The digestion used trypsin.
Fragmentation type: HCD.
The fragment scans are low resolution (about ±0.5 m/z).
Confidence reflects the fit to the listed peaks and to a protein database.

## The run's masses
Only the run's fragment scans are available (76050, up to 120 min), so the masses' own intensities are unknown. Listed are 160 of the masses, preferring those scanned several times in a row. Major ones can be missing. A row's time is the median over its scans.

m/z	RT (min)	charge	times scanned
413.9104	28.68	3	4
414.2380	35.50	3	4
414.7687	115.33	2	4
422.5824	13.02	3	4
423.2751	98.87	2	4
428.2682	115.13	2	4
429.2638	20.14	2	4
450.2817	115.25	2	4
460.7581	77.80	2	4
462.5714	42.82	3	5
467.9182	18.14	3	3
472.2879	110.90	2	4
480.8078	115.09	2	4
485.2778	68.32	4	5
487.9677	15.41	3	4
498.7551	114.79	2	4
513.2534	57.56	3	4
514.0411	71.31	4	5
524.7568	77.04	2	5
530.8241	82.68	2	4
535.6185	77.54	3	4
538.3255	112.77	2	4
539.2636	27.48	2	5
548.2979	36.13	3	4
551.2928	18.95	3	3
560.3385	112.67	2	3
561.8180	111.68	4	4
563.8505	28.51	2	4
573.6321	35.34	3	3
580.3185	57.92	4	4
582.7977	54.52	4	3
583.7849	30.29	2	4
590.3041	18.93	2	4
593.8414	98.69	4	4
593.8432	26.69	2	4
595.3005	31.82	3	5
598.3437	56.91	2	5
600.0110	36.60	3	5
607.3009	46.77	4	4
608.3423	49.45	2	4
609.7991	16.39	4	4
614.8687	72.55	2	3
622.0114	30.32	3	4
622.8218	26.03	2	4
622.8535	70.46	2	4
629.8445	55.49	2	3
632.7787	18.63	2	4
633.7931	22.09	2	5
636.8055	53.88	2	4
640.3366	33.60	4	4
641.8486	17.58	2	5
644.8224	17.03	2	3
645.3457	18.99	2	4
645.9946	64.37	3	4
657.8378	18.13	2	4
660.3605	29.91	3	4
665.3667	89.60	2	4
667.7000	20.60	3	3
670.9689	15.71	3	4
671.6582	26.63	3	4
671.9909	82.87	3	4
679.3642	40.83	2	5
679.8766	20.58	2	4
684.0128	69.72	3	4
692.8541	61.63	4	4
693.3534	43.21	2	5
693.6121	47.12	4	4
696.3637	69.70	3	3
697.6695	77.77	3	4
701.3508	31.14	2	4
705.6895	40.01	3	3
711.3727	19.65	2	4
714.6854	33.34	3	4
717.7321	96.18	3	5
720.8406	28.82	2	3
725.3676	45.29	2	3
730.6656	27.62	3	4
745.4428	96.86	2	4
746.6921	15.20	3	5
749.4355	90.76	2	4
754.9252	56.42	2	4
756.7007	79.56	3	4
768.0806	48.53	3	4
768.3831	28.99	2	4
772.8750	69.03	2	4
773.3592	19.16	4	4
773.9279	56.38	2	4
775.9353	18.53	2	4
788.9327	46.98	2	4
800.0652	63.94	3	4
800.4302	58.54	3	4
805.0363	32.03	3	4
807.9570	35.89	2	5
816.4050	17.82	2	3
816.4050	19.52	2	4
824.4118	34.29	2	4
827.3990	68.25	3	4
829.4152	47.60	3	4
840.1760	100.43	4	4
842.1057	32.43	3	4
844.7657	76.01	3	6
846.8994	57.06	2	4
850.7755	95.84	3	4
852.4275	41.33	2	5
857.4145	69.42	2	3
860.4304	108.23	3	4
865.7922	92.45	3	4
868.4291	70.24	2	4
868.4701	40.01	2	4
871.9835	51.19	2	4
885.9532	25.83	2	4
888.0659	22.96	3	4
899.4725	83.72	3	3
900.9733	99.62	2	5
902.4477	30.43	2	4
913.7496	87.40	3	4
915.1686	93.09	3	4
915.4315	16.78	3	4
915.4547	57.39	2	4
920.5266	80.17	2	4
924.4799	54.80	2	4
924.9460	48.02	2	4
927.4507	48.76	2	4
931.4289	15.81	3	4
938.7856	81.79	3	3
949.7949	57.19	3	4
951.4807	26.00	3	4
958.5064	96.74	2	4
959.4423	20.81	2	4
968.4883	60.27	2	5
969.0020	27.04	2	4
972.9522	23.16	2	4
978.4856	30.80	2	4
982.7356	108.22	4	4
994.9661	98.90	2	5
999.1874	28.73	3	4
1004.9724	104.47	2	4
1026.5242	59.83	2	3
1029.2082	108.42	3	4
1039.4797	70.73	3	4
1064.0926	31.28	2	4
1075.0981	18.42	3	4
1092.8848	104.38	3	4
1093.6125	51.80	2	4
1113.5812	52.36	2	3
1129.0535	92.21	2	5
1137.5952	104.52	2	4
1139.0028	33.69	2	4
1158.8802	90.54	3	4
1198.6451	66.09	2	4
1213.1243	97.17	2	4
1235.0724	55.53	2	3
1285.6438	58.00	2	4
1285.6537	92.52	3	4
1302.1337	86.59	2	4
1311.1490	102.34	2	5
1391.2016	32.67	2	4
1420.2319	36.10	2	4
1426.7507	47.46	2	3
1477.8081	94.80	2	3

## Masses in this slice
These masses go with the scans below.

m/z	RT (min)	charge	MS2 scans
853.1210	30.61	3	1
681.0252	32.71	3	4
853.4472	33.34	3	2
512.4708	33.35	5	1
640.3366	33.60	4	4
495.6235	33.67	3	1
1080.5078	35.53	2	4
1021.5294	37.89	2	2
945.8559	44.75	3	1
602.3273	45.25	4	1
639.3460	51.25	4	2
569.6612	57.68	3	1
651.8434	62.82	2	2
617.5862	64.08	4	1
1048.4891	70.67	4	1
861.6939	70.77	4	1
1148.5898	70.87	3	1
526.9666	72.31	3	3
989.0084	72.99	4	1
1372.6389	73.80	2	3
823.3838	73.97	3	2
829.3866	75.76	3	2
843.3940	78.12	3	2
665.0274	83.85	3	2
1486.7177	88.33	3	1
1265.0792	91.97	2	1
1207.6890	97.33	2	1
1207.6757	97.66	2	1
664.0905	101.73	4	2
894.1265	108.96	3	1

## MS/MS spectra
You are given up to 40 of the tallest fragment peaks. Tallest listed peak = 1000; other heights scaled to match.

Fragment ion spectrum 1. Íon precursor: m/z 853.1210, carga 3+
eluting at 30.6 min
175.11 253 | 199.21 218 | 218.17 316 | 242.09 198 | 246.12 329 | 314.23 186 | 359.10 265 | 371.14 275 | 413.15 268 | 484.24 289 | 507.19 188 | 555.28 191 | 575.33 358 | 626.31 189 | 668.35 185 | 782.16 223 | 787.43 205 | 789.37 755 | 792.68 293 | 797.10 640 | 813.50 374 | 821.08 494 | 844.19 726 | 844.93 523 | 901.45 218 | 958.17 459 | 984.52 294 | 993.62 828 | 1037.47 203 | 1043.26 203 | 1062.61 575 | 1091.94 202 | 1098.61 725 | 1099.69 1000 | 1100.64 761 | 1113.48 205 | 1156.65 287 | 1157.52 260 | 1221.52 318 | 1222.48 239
Marked peaks:
175.11: y1 +R
1037.47: y10
787.43: y15²⁺
844.19: y16²⁺ +N
901.45: y17²⁺ +N
958.17: y18²⁺ +L
993.62: y19²⁺ +A
1043.26: y20²⁺ +V
246.12: b2 +NM
359.10: b3 +I
984.52: b9
555.28: b5-NH3
626.31: b6-NH3
218.17: a2
1156.65: y22²⁺ or y11-H2O
Suggested sequence: NMINVALNNGTLQHPVKGVHTGSR 0.90

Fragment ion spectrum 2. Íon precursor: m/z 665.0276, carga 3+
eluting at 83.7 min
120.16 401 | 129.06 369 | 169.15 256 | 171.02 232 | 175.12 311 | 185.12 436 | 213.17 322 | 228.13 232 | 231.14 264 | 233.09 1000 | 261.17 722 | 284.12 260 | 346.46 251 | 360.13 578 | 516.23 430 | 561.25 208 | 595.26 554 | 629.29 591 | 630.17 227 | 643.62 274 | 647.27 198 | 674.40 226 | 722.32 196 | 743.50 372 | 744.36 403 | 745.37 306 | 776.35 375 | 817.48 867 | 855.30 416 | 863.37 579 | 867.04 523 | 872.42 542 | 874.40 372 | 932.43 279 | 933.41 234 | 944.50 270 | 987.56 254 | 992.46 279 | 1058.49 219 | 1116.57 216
Marked peaks:
561.25: y5
674.40: y6 +L
874.40: y8 +EA
987.56: y9 +I
1058.49: y10 +A
744.36: y14²⁺
817.48: y15²⁺ +F
867.04: y16²⁺ +V
261.17: b2 +M[Oxidation]L
360.13: b3 +V
129.06: y1-H2O
233.09: a2
120.16: imm. F
Suggested sequence: M[Oxidation]LVFGQDKAIEALTEAIK 0.99

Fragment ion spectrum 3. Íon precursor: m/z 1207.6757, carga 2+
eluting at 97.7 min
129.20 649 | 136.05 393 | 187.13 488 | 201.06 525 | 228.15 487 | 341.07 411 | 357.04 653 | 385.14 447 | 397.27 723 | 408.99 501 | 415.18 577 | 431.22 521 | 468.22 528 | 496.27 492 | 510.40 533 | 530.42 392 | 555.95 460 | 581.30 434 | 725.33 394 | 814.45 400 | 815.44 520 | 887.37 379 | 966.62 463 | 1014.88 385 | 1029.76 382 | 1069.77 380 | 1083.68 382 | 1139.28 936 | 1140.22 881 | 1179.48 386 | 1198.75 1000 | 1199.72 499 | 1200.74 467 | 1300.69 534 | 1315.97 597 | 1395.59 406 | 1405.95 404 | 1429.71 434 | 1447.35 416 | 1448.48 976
Marked peaks:
431.22: y4
530.42: y5 +V
1300.69: y12
1429.71: y13 +E
815.44: y15²⁺ +SI
201.06: b2 +VT
415.18: b4 +IT
397.27: b4-H2O
581.30: b6-H2O
1198.75: prec-H2O²⁺
Suggested sequence: VTITIAADSIETAVK[Acetyl]SELVNVAK 0.35

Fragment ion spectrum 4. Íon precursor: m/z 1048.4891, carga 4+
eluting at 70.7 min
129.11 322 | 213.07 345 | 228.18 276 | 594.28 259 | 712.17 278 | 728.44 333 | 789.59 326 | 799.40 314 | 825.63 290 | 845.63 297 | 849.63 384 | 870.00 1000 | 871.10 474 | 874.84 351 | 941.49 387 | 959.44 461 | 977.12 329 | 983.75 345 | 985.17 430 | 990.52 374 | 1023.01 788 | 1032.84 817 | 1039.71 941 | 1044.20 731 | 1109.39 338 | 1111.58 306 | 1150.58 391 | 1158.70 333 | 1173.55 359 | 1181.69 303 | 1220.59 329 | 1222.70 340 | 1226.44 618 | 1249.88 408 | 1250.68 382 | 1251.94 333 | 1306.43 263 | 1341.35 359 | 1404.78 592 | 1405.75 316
Marked peaks:
728.44: y6
799.40: y7 +A
1306.43: y12
1150.58: y31³⁺
1226.44: y34³⁺ +GGI
1341.35: y38³⁺
825.63: b17²⁺
1044.20: prec-H2O⁴⁺
Suggested sequence: VASGEAGGITQHIGAYHVETEN[Deamidated]GMITFLDTPGHAAFTSM[Oxidation]R 0.45 / VASGEAGGITQHIGAYHVETENGMITFLDTPGHAAFTSM[Oxidation]R isolated at M+1 0.10

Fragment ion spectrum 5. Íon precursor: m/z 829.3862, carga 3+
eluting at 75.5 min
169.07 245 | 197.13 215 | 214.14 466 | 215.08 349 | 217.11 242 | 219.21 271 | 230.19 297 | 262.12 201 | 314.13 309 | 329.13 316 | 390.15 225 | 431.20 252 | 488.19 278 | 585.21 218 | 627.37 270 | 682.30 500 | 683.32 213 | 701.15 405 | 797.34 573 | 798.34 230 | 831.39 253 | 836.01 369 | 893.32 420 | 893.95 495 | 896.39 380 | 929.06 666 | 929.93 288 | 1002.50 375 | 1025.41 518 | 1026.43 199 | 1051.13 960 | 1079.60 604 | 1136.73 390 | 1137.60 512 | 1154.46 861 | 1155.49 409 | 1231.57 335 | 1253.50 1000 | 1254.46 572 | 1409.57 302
Marked peaks:
262.12: y2 +SR
390.15: y3 +K
682.30: y5 +YE
797.34: y6 +D
896.39: y7 +V
1025.41: y8 +E
1154.46: y9 +E
1253.50: y10 +V
627.37: y10²⁺
1409.57: y12 +GV
836.01: y14²⁺ +FN
893.32: y15²⁺ +D
929.06: y16²⁺ +A
1002.50: y17²⁺ +F
1051.13: y18²⁺ +P
1079.60: y19²⁺ +G
1136.73: y20²⁺ +D
214.14: b2 +VN
329.13: b3 +D
197.13: b2-NH3
701.15: y18³⁺ or b7
683.32: y5 M+1
798.34: y6 M+1
1026.43: y8 M+1
1155.49: y9 M+1
1254.46: y10 M+1
Suggested sequence: VNDGPFADFNGVVEEVDYEKSR 0.99

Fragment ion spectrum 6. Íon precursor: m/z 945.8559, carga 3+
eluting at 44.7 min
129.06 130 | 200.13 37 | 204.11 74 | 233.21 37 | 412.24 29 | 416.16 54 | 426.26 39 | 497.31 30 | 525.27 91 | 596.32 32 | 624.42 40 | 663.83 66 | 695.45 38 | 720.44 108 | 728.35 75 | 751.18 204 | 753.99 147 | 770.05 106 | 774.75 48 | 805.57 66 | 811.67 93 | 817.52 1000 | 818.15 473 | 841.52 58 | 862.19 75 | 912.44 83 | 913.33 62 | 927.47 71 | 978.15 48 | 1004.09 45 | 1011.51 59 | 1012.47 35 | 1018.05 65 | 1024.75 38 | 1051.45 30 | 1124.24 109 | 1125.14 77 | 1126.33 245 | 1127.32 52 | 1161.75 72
Marked peaks:
1011.51: y9
663.83: y12²⁺ +LTT
720.44: y13²⁺ +I
200.13: b3²⁺ +ERI
912.44: b17²⁺
129.06: y1-H2O
818.15: y15-H2O²⁺
770.05: y14²⁺ or y22³⁺
1012.47: y9 M+1
Suggested sequence: ERIQKILATGANVILTTGGIDDMYLK isolated at M+2 0.45

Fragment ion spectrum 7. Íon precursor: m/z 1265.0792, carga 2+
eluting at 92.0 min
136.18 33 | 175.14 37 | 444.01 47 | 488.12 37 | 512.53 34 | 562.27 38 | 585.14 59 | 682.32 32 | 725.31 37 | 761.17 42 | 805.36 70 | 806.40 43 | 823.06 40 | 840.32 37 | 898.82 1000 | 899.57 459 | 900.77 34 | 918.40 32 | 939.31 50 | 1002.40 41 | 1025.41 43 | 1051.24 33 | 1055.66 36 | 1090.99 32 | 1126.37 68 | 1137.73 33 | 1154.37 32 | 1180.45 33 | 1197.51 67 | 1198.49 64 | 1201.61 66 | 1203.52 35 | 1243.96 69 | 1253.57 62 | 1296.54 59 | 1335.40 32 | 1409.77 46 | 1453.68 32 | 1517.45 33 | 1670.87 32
Marked peaks:
175.14: y1 +R
562.27: y4 +EK[Carbamyl]S
725.31: y5 +Y
840.32: y6 +D
939.31: y7 +V
1197.51: y9 +EE
1296.54: y10 +V
1180.45: y9-NH3
136.18: imm. Y
1198.49: y9 M+1
Suggested sequence: VNDGPFADFNGVVEEVDYEK[Carbamyl]SR 0.30 / [Carbamyl]-VNDGPFADFNGVVEEVDYEKSR 0.05

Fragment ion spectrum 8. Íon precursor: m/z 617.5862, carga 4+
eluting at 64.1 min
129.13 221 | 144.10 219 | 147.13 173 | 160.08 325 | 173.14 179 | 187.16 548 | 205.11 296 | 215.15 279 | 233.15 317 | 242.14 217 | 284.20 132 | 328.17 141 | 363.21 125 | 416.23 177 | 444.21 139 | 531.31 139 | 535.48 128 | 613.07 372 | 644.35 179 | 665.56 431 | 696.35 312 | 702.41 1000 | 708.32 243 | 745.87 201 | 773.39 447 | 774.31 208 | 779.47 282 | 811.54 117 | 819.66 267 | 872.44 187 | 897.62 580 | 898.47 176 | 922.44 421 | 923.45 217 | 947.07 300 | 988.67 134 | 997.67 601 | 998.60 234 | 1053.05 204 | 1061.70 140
Marked peaks:
147.13: y1 +K
284.20: y2 +H
811.54: y13²⁺
897.62: y15²⁺ +GD
947.07: y16²⁺ +V
997.67: y17²⁺ +T
665.56: y17³⁺
1061.70: y18²⁺ +Q
708.32: y18³⁺
745.87: y19³⁺ +I
779.47: y20³⁺ +T
233.15: b2 +MT
129.13: y1-H2O
988.67: y17-H2O²⁺
215.15: b2-H2O
328.17: b3-H2O
205.11: a2
613.07: prec-H2O⁴⁺
Suggested sequence: MTIQTVGDEKVLEQIEKQLHK 0.90

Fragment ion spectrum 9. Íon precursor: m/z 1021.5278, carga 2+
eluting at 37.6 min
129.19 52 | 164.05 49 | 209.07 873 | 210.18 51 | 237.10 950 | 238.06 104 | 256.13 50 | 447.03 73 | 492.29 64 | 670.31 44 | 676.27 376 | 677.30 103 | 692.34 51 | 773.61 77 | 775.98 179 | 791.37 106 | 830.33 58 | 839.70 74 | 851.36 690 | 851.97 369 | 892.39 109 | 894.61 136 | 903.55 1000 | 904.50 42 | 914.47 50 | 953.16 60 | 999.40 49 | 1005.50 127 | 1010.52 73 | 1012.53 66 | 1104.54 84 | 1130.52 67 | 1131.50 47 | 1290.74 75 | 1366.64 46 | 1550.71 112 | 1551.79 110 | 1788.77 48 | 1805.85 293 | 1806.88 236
Marked peaks:
676.27: y6
791.37: y7 +N[Deamidated]
892.39: y8 +T
1005.50: y9 +I
1104.54: y10 +V
1290.74: y11 +W
1550.71: y13 +PY
775.98: y13²⁺
1805.85: y16 +PGT
903.55: y16²⁺
953.16: y17²⁺ +V
237.10: b2 +HV
492.29: b5 +PGT
1366.64: b12
129.19: y1-H2O
1788.77: y16-NH3
894.61: y16-H2O²⁺
209.07: a2
1012.53: prec-H2O²⁺
677.30: y6 M+1
1551.79: y13 M+1
1806.88: y16 M+1
Suggested sequence: HVPGTPYWVITN[Deamidated]TNTGRK 0.95

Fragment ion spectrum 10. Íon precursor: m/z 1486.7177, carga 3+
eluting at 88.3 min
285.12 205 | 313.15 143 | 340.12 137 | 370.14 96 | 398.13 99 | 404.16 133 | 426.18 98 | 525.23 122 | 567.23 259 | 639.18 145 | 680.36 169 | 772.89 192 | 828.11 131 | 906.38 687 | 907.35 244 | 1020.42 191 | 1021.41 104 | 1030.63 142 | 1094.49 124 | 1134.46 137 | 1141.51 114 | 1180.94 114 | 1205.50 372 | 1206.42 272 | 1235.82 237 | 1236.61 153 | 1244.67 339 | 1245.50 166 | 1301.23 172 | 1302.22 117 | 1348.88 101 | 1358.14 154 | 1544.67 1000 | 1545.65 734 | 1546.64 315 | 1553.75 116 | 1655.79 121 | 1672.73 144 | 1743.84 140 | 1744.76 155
Marked peaks:
404.16: y3 +QEK
567.23: y4 +Y
680.36: y5 +L
906.38: y7 +PE
1020.42: y8 +N
1134.46: y9 +N
1205.50: y10 +A
1544.67: y13 +PEI
772.89: y13²⁺
1672.73: y14 +Q
1743.84: y15 +A
285.12: b3 +VGQ
398.13: b4 +I
1030.63: b18²⁺
1094.49: b19²⁺ +Q
1244.67: b22²⁺ +TQA
1301.23: b23²⁺ +L
1358.14: b24²⁺ +L
1655.79: y14-NH3
370.14: a4
907.35: y7 M+1
1021.41: y8 M+1
1206.42: y10 M+1
1545.65: y13 M+1
1744.76: y15 M+1
Suggested sequence: VGQIDGEAWHQFSQQYNAQTQALLAQPEIANNPELYQEK isolated at M+1 0.65 / VGQIDGEAWHQFSQQYNAQTQ[Deamidated]ALLAQPEIANNPELYQEK 0.05

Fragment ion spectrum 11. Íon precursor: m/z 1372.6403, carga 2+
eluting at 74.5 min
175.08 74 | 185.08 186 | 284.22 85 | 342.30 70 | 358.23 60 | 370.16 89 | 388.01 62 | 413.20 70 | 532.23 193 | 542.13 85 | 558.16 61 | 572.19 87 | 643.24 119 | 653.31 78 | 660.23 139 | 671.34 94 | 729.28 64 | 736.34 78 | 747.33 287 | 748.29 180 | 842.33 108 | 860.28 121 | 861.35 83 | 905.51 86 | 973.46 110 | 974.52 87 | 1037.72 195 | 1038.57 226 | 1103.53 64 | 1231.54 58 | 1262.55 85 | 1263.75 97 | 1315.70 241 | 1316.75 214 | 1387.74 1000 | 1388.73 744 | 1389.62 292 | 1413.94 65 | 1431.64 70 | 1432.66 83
Marked peaks:
175.08: y1 +R
532.23: y5
660.23: y6 +Q
747.33: y7 +S
860.28: y8 +L
973.46: y9 +L
1231.54: y11 +EE
1431.64: y13 +AE
1037.72: y19²⁺
185.08: b2 +AL
284.22: b3 +V
413.20: b4 +E
542.13: b5 +E
671.34: b6 +E
729.28: y7-H2O
842.33: y8-H2O
653.31: b6-H2O
643.24: a6 or y6-NH3
748.29: y7 M+1
861.35: y8 M+1
974.52: y9 M+1
Suggested sequence: ALVEEEPSDN[Deamidated]DLAEEELLSQGATQR 0.85

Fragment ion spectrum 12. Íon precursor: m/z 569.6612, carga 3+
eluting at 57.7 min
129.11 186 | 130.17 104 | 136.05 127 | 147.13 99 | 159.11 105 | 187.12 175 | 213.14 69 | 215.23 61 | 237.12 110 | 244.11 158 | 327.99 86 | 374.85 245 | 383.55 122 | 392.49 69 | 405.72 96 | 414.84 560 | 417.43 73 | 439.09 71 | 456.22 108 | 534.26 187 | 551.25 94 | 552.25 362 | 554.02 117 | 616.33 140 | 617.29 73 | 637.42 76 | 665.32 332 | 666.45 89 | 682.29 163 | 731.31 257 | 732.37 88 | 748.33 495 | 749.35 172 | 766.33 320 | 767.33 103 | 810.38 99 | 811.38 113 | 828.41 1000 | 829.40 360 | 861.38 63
Marked peaks:
147.13: y1 +K
187.12: y3²⁺ +LL
616.33: y5 +DK
731.31: y6 +N[Deamidated]
828.41: y7 +P
414.84: y7²⁺
237.12: b2 +HV
439.09: b4 +DS
552.25: b5 +L
665.32: b6 +I
766.33: b7 +T
383.55: b7²⁺
129.11: y1-H2O
810.38: y7-H2O
811.38: y7-NH3
405.72: y7-H2O²⁺
534.26: b5-H2O
748.33: b7-H2O
374.85: b7-H2O²⁺
861.38: b8-H2O
637.42: a6
617.29: y5 M+1
666.45: b6 M+1
732.37: y6 M+1
749.35: b7-H2O M+1
767.33: b7 M+1
829.40: y7 M+1
Suggested sequence: HVDSLITIPN[Deamidated]DKLLK 0.70

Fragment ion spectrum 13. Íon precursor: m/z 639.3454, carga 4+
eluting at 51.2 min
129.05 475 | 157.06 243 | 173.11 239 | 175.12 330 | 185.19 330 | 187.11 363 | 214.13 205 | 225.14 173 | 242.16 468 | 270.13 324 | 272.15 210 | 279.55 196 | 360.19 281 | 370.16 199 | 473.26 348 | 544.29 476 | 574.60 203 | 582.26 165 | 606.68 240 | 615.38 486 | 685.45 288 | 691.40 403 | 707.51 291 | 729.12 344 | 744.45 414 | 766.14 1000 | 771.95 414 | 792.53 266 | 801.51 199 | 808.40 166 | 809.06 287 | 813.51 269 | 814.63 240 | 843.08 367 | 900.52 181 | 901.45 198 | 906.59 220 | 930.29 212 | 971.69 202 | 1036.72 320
Marked peaks: nothing assigned
Suggested sequence: no confident match

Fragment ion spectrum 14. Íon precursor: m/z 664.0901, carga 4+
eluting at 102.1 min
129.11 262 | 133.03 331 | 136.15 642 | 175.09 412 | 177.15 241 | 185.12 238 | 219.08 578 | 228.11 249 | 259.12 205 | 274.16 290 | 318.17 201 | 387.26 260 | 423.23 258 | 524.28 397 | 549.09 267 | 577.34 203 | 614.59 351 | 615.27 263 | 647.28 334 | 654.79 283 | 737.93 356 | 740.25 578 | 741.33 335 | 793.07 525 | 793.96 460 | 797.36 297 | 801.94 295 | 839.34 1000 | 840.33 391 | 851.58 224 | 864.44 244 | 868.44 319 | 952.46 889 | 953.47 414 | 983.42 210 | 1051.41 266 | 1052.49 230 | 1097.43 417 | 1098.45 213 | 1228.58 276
Marked peaks:
175.09: y1 +R
274.16: y2 +V
387.26: y3 +L
524.28: y4 +H
797.36: y6 +SW
868.44: y7 +A
983.42: y8 +D
1097.43: y9 +N
1228.58: y10 +M
615.27: y10²⁺
737.93: y12²⁺ +M[Oxidation]V
801.94: y13²⁺ +Q
851.58: y14²⁺ +V
423.23: b3 +KFF
577.34: b5 +PG
740.25: b6 +Y
839.34: b7 +V
952.46: b8 +L
1051.41: b9 +V
259.12: b2-NH3
654.79: b11-H2O²⁺
136.15: imm. Y
741.33: b6 M+1
840.33: b7 M+1
953.47: b8 M+1
1098.45: y9 M+1
Suggested sequence: KFFPGYVLVQM[Oxidation]VMNDASWHLVR 0.95

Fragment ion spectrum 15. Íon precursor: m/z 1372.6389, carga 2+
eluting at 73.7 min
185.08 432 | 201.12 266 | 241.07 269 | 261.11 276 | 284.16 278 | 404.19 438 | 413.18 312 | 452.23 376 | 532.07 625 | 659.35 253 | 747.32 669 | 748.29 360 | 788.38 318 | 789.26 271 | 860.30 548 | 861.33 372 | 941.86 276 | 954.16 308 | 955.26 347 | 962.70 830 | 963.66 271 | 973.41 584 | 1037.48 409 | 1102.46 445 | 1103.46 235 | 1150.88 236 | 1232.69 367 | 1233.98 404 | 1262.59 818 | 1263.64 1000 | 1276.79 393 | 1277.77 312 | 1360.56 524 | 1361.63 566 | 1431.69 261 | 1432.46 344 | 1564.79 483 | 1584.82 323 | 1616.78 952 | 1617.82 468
The same precursor as scan 11. Shared peaks include that scan's b3, b4, y5, y7, y8, y9, y13 and y19²⁺.
Marked peaks:
404.19: y3 +TQR
532.07: y5 +GA
747.32: y7 +SQ
860.30: y8 +L
973.41: y9 +L
1102.46: y10 +E
1360.56: y12 +EE
1431.69: y13 +A
1037.48: y19²⁺
185.08: b2 +AL
284.16: b3 +V
413.18: b4 +E
748.29: y7 M+1
861.33: y8 M+1
1103.46: y10 M+1
Suggested sequence: ALVEEEPSDN[Deamidated]DLAEEELLSQGATQR 0.60 / ALVEEEPSDNDLAEEELLSQ[Deamidated]GATQR 0.25

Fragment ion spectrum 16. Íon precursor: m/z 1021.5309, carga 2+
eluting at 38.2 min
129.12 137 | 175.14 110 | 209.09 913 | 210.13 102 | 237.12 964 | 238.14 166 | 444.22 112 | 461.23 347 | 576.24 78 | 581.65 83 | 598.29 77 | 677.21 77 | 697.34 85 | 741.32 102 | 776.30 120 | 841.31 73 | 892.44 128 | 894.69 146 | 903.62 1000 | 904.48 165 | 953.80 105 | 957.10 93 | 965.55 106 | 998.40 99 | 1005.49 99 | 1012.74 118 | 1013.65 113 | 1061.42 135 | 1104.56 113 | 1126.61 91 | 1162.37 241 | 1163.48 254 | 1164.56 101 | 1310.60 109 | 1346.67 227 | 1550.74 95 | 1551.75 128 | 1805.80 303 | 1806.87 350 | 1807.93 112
Same precursor as scan 9. A modification may sit on another residue here, which would move the fragments between the two sites. Shared peaks include scan 9's b2, y8, y9, y10, y13, y13²⁺, y16 and y16²⁺.
Marked peaks:
461.23: y4
576.24: y5 +N[Deamidated]
677.21: y6 +T
892.44: y8 +TN
1005.49: y9 +I
1104.56: y10 +V
1550.74: y13 +PYW
776.30: y13²⁺
1805.80: y16 +PGT
903.62: y16²⁺
237.12: b2 +HV
129.12: y1-H2O
444.22: y4-NH3
209.09: a2
1012.74: prec-H2O²⁺
1806.87: y16 M+1
Suggested sequence: HVPGTPYWVITNTN[Deamidated]TGRK 0.90

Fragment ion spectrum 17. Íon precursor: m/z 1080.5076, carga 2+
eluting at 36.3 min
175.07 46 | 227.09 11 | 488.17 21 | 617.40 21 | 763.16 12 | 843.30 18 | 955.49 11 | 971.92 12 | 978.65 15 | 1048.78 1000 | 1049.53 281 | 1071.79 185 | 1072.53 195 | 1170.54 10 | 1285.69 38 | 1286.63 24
Marked peaks:
175.07: y1 +R
488.17: y4 +LAE
617.40: y5 +E
843.30: y7 +PE
1170.54: y10 +EPT
1071.79: prec-H2O²⁺
Suggested sequence: QMLQEM[Oxidation]GREPTPEELAER 0.45 / QM[Oxidation]LQEMGREPTPEELAER 0.40

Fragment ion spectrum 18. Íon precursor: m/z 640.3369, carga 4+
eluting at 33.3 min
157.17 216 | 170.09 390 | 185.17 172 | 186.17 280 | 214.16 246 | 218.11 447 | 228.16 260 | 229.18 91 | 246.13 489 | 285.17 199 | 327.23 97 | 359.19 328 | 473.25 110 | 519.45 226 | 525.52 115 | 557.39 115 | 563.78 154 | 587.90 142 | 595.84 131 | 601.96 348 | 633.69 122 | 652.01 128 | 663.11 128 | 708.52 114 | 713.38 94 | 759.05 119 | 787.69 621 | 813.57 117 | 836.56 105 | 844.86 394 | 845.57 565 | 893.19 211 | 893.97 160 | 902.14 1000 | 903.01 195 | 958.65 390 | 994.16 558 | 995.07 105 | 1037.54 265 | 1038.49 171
Against scan 1, the neutral mass is about 0.98 Da heavier. The peaks in common include scan 1's b2, b3, y10, y15²⁺ and y18²⁺.
Marked peaks:
557.39: y5
713.38: y7 +GV
1037.54: y10 +PVK
587.90: y11²⁺ +H
652.01: y12²⁺ +Q
708.52: y13²⁺ +L
759.05: y14²⁺ +T
787.69: y15²⁺ +G
525.52: y15³⁺
844.86: y16²⁺ +N[Deamidated]
563.78: y16³⁺
902.14: y17²⁺ +N
601.96: y17³⁺
958.65: y18²⁺ +L
994.16: y19²⁺ +A
663.11: y19³⁺
246.13: b2 +NM
359.19: b3 +I
473.25: b4 +N
157.17: y1-H2O
893.19: y17-H2O²⁺
228.16: b2-H2O
218.11: a2
519.45: y10²⁺ or y15-H2O³⁺
1038.49: y10 M+1
Suggested sequence: NMINVALNN[Deamidated]GTLQHPVKGVHTGSR 0.90 / NMINVALN[Deamidated]NGTLQHPVKGVHTGSR 0.05

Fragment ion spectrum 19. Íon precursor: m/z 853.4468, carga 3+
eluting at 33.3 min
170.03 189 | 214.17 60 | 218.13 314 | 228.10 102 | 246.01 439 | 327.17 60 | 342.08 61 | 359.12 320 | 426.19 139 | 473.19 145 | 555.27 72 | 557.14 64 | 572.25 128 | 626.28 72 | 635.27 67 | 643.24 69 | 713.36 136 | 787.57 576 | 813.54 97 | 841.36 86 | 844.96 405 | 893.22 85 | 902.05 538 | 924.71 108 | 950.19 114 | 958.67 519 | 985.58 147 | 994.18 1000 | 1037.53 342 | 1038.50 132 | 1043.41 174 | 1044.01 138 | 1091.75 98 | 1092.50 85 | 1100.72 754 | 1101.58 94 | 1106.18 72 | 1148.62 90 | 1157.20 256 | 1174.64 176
Same neutral mass as scan 18, at another charge and at about the same time. Shared peaks include that scan's y5, y7, y10, y15²⁺, y16²⁺, y17²⁺, y18²⁺ and y19²⁺.
Marked peaks:
557.14: y5
713.36: y7 +GV
841.36: y8 +K
1037.53: y10 +PV
1174.64: y11 +H
787.57: y15²⁺
844.96: y16²⁺ +N[Deamidated]
902.05: y17²⁺ +N
958.67: y18²⁺ +L
994.18: y19²⁺ +A
1043.41: y20²⁺ +V
1100.72: y21²⁺ +N
1157.20: y22²⁺ +I
246.01: b2 +NM
359.12: b3 +I
473.19: b4 +N
572.25: b5 +V
643.24: b6 +A
635.27: b18³⁺
1091.75: y21-H2O²⁺
228.10: b2-H2O
342.08: b3-NH3
555.27: b5-NH3
626.28: b6-NH3
218.13: a2
1038.50: y10 M+1
Suggested sequence: NMINVALNN[Deamidated]GTLQHPVKGVHTGSR 0.98

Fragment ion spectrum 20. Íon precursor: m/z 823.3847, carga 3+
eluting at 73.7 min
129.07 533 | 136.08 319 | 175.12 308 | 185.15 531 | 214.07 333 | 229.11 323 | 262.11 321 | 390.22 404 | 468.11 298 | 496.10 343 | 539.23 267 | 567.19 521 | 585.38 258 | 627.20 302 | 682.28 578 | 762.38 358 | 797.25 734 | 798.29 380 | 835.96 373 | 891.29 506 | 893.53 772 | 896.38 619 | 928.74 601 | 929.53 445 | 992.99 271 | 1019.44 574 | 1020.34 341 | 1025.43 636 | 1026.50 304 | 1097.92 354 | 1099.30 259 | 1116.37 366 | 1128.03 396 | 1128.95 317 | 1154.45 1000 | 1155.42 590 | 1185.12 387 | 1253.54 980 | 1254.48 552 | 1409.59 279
Compared with scan 5, the neutral mass is about 18.00 Da lighter. Recurring here: scan 5's y8, y9, y10, y10²⁺, y12, y14²⁺, y15²⁺ and y16²⁺. Moved by the same mass, divided by the ion's charge: that scan's y20²⁺ to 1128.03.
Marked peaks:
175.12: y1 +R
262.11: y2 +S
390.22: y3 +K
682.28: y5 +YE
797.25: y6 +D
896.38: y7 +V
1025.43: y8 +E
1154.45: y9 +E
1253.54: y10 +V
627.20: y10²⁺
1409.59: y12 +GV
762.38: y13²⁺ +N
835.96: y14²⁺ +F
893.53: y15²⁺ +D
928.74: y16²⁺ +A
1128.03: y20²⁺
1185.12: y21²⁺ +N
214.07: b2 +VN
1116.37: b11
1099.30: b11-NH3
136.08: imm. Y
1026.50: y8 M+1
1155.42: y9 M+1
1254.48: y10 M+1
Suggested sequence: VND[Dehydrated]GPFADFNGVVEEVDYEKSR 0.80

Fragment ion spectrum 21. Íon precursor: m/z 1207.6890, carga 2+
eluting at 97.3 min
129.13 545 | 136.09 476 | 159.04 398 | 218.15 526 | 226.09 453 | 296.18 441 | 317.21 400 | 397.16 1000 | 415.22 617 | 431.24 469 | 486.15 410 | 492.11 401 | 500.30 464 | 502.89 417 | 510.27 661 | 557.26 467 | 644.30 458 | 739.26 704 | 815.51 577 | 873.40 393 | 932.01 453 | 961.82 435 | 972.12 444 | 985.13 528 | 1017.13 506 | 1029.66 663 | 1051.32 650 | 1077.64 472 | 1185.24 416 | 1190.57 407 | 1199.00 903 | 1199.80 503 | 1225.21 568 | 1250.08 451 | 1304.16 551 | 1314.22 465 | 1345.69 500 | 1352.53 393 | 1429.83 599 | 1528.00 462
Marked peaks:
218.15: y2 +AK
317.21: y3 +V
431.24: y4 +N
1029.66: y9
1429.83: y13
815.51: y15²⁺ +SI
1051.32: y20²⁺
415.22: b4
129.13: y1-H2O
296.18: b3-H2O
397.16: b4-H2O
510.27: b5-H2O
500.30: a5
1199.00: prec-H2O²⁺
Suggested sequence: VTITIAADSIETAVK[Trimethyl]SELVNVAK 0.35

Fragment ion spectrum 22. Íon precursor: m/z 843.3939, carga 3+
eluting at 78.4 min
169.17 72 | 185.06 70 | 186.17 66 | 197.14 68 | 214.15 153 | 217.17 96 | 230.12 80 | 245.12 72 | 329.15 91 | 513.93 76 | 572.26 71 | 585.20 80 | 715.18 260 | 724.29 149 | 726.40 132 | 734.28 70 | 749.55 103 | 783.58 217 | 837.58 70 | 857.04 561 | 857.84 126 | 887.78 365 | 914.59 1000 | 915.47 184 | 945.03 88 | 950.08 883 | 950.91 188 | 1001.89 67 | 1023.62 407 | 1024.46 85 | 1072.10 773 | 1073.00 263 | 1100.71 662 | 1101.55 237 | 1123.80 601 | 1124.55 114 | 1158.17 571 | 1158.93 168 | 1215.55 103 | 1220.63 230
Marked peaks: nothing assigned
Suggested sequence: no peptide assigned

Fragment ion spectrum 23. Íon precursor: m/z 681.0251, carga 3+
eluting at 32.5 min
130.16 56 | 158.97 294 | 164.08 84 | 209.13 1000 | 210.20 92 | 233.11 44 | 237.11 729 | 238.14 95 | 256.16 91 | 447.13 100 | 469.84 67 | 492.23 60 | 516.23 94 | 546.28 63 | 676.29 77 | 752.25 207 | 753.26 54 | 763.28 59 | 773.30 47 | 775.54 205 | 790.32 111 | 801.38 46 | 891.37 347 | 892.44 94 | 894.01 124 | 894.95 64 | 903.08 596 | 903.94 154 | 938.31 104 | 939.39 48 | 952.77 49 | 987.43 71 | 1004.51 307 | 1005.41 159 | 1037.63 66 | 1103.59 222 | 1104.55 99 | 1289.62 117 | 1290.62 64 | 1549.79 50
Against scan 9, the neutral mass is about 0.99 Da lighter. The peaks in common include scan 9's b2, b5, y6, y13²⁺, y16²⁺ and y17²⁺.
Marked peaks:
676.29: y6
790.32: y7 +N
891.37: y8 +T
1004.51: y9 +I
1103.59: y10 +V
1289.62: y11 +W
1549.79: y13 +PY
775.54: y13²⁺
903.08: y16²⁺ +PGT
952.77: y17²⁺ +V
237.11: b2 +HV
492.23: b5 +PGT
752.25: b7 +PY
938.31: b8 +W
469.84: b8²⁺
1037.63: b9 +V
773.30: y7-NH3
987.43: y9-NH3
894.01: y16-H2O²⁺
209.13: a2
158.97: imm. W
753.26: b7 M+1
892.44: y8 M+1
939.39: b8 M+1
1005.41: y9 M+1
1104.55: y10 M+1
1290.62: y11 M+1
Suggested sequence: HVPGTPYWVITNTNTGRK 0.99

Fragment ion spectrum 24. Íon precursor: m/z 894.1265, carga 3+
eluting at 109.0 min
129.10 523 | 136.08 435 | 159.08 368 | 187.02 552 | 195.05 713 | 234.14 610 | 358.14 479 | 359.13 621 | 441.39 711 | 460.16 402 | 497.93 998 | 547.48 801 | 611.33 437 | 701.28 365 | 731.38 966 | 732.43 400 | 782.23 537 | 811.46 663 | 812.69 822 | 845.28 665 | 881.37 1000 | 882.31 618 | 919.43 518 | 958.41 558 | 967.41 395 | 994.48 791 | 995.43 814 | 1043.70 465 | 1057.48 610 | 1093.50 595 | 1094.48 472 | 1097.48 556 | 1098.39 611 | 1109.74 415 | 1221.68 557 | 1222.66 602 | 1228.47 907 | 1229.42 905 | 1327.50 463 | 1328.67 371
Marked peaks: nothing assigned
Suggested sequence: no peptide assigned

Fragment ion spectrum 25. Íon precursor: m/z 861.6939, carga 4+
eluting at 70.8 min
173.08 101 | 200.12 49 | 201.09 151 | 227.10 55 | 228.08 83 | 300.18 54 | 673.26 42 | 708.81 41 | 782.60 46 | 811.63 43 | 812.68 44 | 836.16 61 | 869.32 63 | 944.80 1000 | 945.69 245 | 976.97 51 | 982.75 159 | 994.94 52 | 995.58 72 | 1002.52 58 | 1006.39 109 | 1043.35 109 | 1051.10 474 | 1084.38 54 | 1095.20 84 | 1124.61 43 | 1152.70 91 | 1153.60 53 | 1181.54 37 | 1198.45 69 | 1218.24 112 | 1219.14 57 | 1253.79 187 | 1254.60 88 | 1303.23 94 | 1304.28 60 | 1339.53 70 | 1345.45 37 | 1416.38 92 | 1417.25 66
Marked peaks:
994.94: y17²⁺
1051.10: y18²⁺ +I
1152.70: y20²⁺ +DS
1218.24: y21²⁺ +M
812.68: y21³⁺
1253.79: y22²⁺ +A
836.16: y22³⁺
1303.23: y23²⁺ +V
869.32: y23³⁺
1416.38: y25²⁺ +PE
944.80: y25³⁺
982.75: y26³⁺ +N
1006.39: y27³⁺ +A
201.09: b2 +SL
300.18: b3 +V
1124.61: y10-H2O
173.08: a2
1095.20: b20²⁺ or y19²⁺
Suggested sequence: SLVQANPEVAMDSIVHMTQHISPTQRAEVVR 0.90

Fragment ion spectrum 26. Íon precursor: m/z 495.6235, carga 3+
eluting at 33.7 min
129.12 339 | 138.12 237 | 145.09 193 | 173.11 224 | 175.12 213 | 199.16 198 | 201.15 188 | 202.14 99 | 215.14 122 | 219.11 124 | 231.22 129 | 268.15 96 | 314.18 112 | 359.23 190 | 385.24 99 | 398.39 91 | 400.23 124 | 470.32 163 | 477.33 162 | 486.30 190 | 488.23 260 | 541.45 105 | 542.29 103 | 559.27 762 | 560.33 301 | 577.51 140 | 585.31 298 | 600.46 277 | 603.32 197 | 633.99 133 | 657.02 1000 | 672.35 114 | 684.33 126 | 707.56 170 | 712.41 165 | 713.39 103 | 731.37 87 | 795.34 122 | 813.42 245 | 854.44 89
Marked peaks:
175.12: y1 +R
359.23: y3 +LA
488.23: y4 +E
559.27: y5 +A
672.35: y6 +L
600.46: y11²⁺
657.02: y12²⁺ +L
707.56: y13²⁺ +T
173.11: b2 +AT
385.24: b4 +LV
712.41: b7 +RGN
813.42: b8 +T
268.15: b3-H2O
398.39: b8-H2O²⁺
145.09: a2
560.33: y5 M+1
Suggested sequence: ATLVRGNTLAELAR 0.99

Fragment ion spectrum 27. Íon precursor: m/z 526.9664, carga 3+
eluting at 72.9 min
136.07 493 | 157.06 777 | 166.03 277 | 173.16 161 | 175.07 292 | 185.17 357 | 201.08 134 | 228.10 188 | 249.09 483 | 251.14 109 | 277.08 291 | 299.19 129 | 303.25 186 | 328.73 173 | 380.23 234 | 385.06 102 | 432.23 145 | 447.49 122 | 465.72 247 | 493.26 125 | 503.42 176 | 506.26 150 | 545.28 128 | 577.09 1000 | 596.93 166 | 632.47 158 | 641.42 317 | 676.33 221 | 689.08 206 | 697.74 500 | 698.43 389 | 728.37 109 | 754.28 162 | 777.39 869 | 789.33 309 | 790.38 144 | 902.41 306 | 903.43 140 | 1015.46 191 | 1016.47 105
Marked peaks:
175.07: y1 +R
303.25: y2 +K
432.23: y3 +E
545.28: y4 +L
789.33: y6 +DE
902.41: y7 +I
1015.46: y8 +L
577.09: y9²⁺ +H
385.06: y9³⁺
641.42: y10²⁺ +E
697.74: y11²⁺ +L
465.72: y11³⁺
754.28: y12²⁺ +L
503.42: y12³⁺
185.17: b2 +AL
632.47: y10-H2O²⁺
157.06: a2 or y1-H2O
903.43: y7 M+1
1016.47: y8 M+1
Suggested sequence: ALLEHLIDELEKR 0.99

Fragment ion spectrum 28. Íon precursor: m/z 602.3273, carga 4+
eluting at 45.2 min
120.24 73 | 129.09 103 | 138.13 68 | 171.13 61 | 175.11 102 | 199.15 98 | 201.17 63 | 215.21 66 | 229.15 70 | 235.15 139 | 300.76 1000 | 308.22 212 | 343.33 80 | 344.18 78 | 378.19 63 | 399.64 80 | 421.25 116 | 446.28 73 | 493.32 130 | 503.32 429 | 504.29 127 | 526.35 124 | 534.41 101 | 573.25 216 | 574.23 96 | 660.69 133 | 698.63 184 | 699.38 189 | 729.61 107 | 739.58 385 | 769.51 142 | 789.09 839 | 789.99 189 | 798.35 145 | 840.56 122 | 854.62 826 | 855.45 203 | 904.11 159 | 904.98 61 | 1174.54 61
Marked peaks:
175.11: y1 +R
446.28: y4 +GTL
503.32: y5 +G
300.76: y6²⁺ +P
699.38: y7 +V
171.13: b2 +VA
308.22: b3 +H
421.25: b4 +I
534.41: b5 +L
739.58: b12²⁺
493.32: b12³⁺
789.09: b13²⁺ +V
526.35: b13³⁺
854.62: b14²⁺ +M
904.11: b15²⁺ +V
120.24: imm. F
504.29: y5 M+1
Suggested sequence: VAHILYHNPRFEVMVPGGTLR 0.99

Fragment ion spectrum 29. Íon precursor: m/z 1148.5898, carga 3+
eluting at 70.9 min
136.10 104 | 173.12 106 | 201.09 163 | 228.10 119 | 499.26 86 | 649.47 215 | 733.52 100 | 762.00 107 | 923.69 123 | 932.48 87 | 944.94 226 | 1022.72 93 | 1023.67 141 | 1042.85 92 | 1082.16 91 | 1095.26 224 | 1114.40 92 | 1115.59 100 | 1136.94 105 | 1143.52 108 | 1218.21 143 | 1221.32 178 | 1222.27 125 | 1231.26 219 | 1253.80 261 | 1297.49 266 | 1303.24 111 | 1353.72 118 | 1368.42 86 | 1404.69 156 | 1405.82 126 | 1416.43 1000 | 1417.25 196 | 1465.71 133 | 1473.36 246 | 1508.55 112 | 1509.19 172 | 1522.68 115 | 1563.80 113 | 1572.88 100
Same neutral mass as scan 25, in a different charge state and at about the same time. Recurring here: scan 25's b2, y21²⁺, y22²⁺, y23²⁺ and y25²⁺.
Marked peaks:
1218.21: y21²⁺
1253.80: y22²⁺ +A
1303.24: y23²⁺ +V
1416.43: y25²⁺ +PE
1473.36: y26²⁺ +N
1509.19: y27²⁺ +A
1572.88: y28²⁺ +Q
1082.16: y29³⁺ +V
201.09: b2 +SL
499.26: b5 +VQA
1563.80: y28-H2O²⁺
173.12: a2
1095.26: y19²⁺ or b20²⁺
Suggested sequence: SLVQANPEVAMDSIVHMTQHISPTQRAEVVR 0.90

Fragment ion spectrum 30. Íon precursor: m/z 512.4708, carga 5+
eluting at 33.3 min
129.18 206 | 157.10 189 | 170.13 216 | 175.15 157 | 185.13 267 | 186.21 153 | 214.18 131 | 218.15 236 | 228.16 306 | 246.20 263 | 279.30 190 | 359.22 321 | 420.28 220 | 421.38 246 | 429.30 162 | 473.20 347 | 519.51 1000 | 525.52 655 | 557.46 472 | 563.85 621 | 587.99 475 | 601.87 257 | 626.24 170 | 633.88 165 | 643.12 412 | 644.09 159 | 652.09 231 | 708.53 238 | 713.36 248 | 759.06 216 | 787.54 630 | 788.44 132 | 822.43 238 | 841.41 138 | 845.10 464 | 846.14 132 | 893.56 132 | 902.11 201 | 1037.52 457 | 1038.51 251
Same neutral mass as scan 18, at another charge and at about the same time. Shared peaks include scan 18's y13²⁺, y14²⁺, y15²⁺, y15³⁺, y16²⁺, y16³⁺, y17²⁺ and y17³⁺.
Marked peaks:
175.15: y1 +R
420.28: y4 +TGS
557.46: y5 +H
279.30: y5²⁺
713.36: y7 +GV
841.41: y8 +K
421.38: y8²⁺
1037.52: y10 +PV
587.99: y11²⁺ +H
652.09: y12²⁺ +Q
708.53: y13²⁺ +L
759.06: y14²⁺ +T
787.54: y15²⁺ +G
525.52: y15³⁺
845.10: y16²⁺ +N[Deamidated]
563.85: y16³⁺
902.11: y17²⁺ +N
601.87: y17³⁺
246.20: b2 +NM
359.22: b3 +I
473.20: b4 +N
157.10: y1-H2O
228.16: b2-H2O
626.24: b6-NH3
218.15: a2
519.51: y10²⁺ or y15-H2O³⁺
643.12: b6 or y12-H2O²⁺
1038.51: y10 M+1
Suggested sequence: NMINVALNN[Deamidated]GTLQHPVKGVHTGSR 0.85

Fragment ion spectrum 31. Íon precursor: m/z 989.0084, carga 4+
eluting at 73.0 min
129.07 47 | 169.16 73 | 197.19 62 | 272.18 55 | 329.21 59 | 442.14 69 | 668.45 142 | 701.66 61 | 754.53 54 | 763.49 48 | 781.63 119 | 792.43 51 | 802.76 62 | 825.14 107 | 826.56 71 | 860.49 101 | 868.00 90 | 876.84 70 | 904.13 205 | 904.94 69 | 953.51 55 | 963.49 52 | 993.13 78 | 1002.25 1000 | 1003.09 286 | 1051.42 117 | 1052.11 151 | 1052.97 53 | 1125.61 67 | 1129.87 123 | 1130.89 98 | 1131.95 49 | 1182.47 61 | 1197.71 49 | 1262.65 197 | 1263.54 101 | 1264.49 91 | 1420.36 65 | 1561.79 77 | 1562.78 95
Marked peaks:
826.56: y7
1561.79: y14
781.63: y14²⁺
825.14: y15²⁺ +S
860.49: y16²⁺ +A
904.13: y17²⁺ +S
953.51: y18²⁺ +V
1002.25: y19²⁺ +P
668.45: y19³⁺
1051.42: y20²⁺ +V
701.66: y20³⁺
1129.87: y22²⁺ +GV
1197.71: y35³⁺
763.49: b15²⁺
876.84: b18²⁺ +GLG
129.07: y1-H2O
993.13: y19-H2O²⁺
Suggested sequence: GTGFNQNNGTGSENFGLGVVPVSASPSSVEVHPVLEKLK 0.90

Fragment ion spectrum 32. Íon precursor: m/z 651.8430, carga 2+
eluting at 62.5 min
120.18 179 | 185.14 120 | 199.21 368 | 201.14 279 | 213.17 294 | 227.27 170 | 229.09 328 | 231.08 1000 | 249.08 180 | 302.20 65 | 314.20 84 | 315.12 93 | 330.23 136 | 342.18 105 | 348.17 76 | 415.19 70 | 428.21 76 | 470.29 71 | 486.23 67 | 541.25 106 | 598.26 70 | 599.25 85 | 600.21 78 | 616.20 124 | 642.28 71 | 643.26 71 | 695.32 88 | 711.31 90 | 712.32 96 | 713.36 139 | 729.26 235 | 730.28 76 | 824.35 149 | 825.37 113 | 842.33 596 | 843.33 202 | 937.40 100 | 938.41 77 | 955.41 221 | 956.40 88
Marked peaks:
120.18: y1 +T
249.08: y2 +E
348.17: y3 +V
227.27: b2 +LI
342.18: b3 +D
470.29: b4 +Q
541.25: b5 +A
642.28: b6 +T
713.36: b7 +A
842.33: b8 +E
955.41: b9 +I
231.08: y2-H2O
330.23: y3-H2O
695.32: b7-H2O
824.35: b8-H2O
937.40: b9-H2O
199.21: a2
314.20: a3
843.33: b8 M+1
956.40: b9 M+1
Suggested sequence: LIDQATAEIVET 0.99

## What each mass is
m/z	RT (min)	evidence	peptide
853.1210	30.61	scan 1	NMINVALNNGTLQHPVKGVHTGSR
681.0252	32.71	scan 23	HVPGTPYWVITNTNTGRK
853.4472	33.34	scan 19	NMINVALNN[Deamidated]GTLQHPVKGVHTGSR
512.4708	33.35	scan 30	NMINVALNN[Deamidated]GTLQHPVKGVHTGSR
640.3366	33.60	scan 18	NMINVALNN[Deamidated]GTLQHPVKGVHTGSR (site uncertain)
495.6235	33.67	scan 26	ATLVRGNTLAELAR
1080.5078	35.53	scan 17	QMLQEM[Oxidation]GREPTPEELAER (site uncertain)
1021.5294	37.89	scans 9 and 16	HVPGTPYWVITN[Deamidated]TNTGRK
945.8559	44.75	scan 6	ERIQKILATGANVILTTGGIDDMYLK isolated at M+2 (only a guess)
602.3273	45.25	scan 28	VAHILYHNPRFEVMVPGGTLR
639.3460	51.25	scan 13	no label
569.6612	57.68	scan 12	HVDSLITIPN[Deamidated]DKLLK (uncertain)
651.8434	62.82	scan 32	LIDQATAEIVET
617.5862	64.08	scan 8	MTIQTVGDEKVLEQIEKQLHK
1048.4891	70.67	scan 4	VASGEAGGITQHIGAYHVETEN[Deamidated]GMITFLDTPGHAAFTSM[Oxidation]R (only a guess)
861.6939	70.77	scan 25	SLVQANPEVAMDSIVHMTQHISPTQRAEVVR
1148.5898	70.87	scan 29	SLVQANPEVAMDSIVHMTQHISPTQRAEVVR
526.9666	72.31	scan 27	ALLEHLIDELEKR
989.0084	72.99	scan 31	GTGFNQNNGTGSENFGLGVVPVSASPSSVEVHPVLEKLK
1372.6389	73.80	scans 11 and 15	ALVEEEPSDN[Deamidated]DLAEEELLSQGATQR
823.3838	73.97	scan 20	VND[Dehydrated]GPFADFNGVVEEVDYEKSR (uncertain)
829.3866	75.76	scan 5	VNDGPFADFNGVVEEVDYEKSR
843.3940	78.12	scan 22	no label
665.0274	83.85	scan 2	M[Oxidation]LVFGQDKAIEALTEAIK
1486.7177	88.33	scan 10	VGQIDGEAWHQFSQQYNAQTQALLAQPEIANNPELYQEK isolated at M+1 (uncertain)
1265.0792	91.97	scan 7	VNDGPFADFNGVVEEVDYEK[Carbamyl]SR (only a guess)
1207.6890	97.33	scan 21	VTITIAADSIETAVK[Trimethyl]SELVNVAK (only a guess)
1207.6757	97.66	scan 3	VTITIAADSIETAVK[Acetyl]SELVNVAK (only a guess)
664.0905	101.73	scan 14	KFFPGYVLVQM[Oxidation]VMNDASWHLVR
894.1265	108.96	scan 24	no label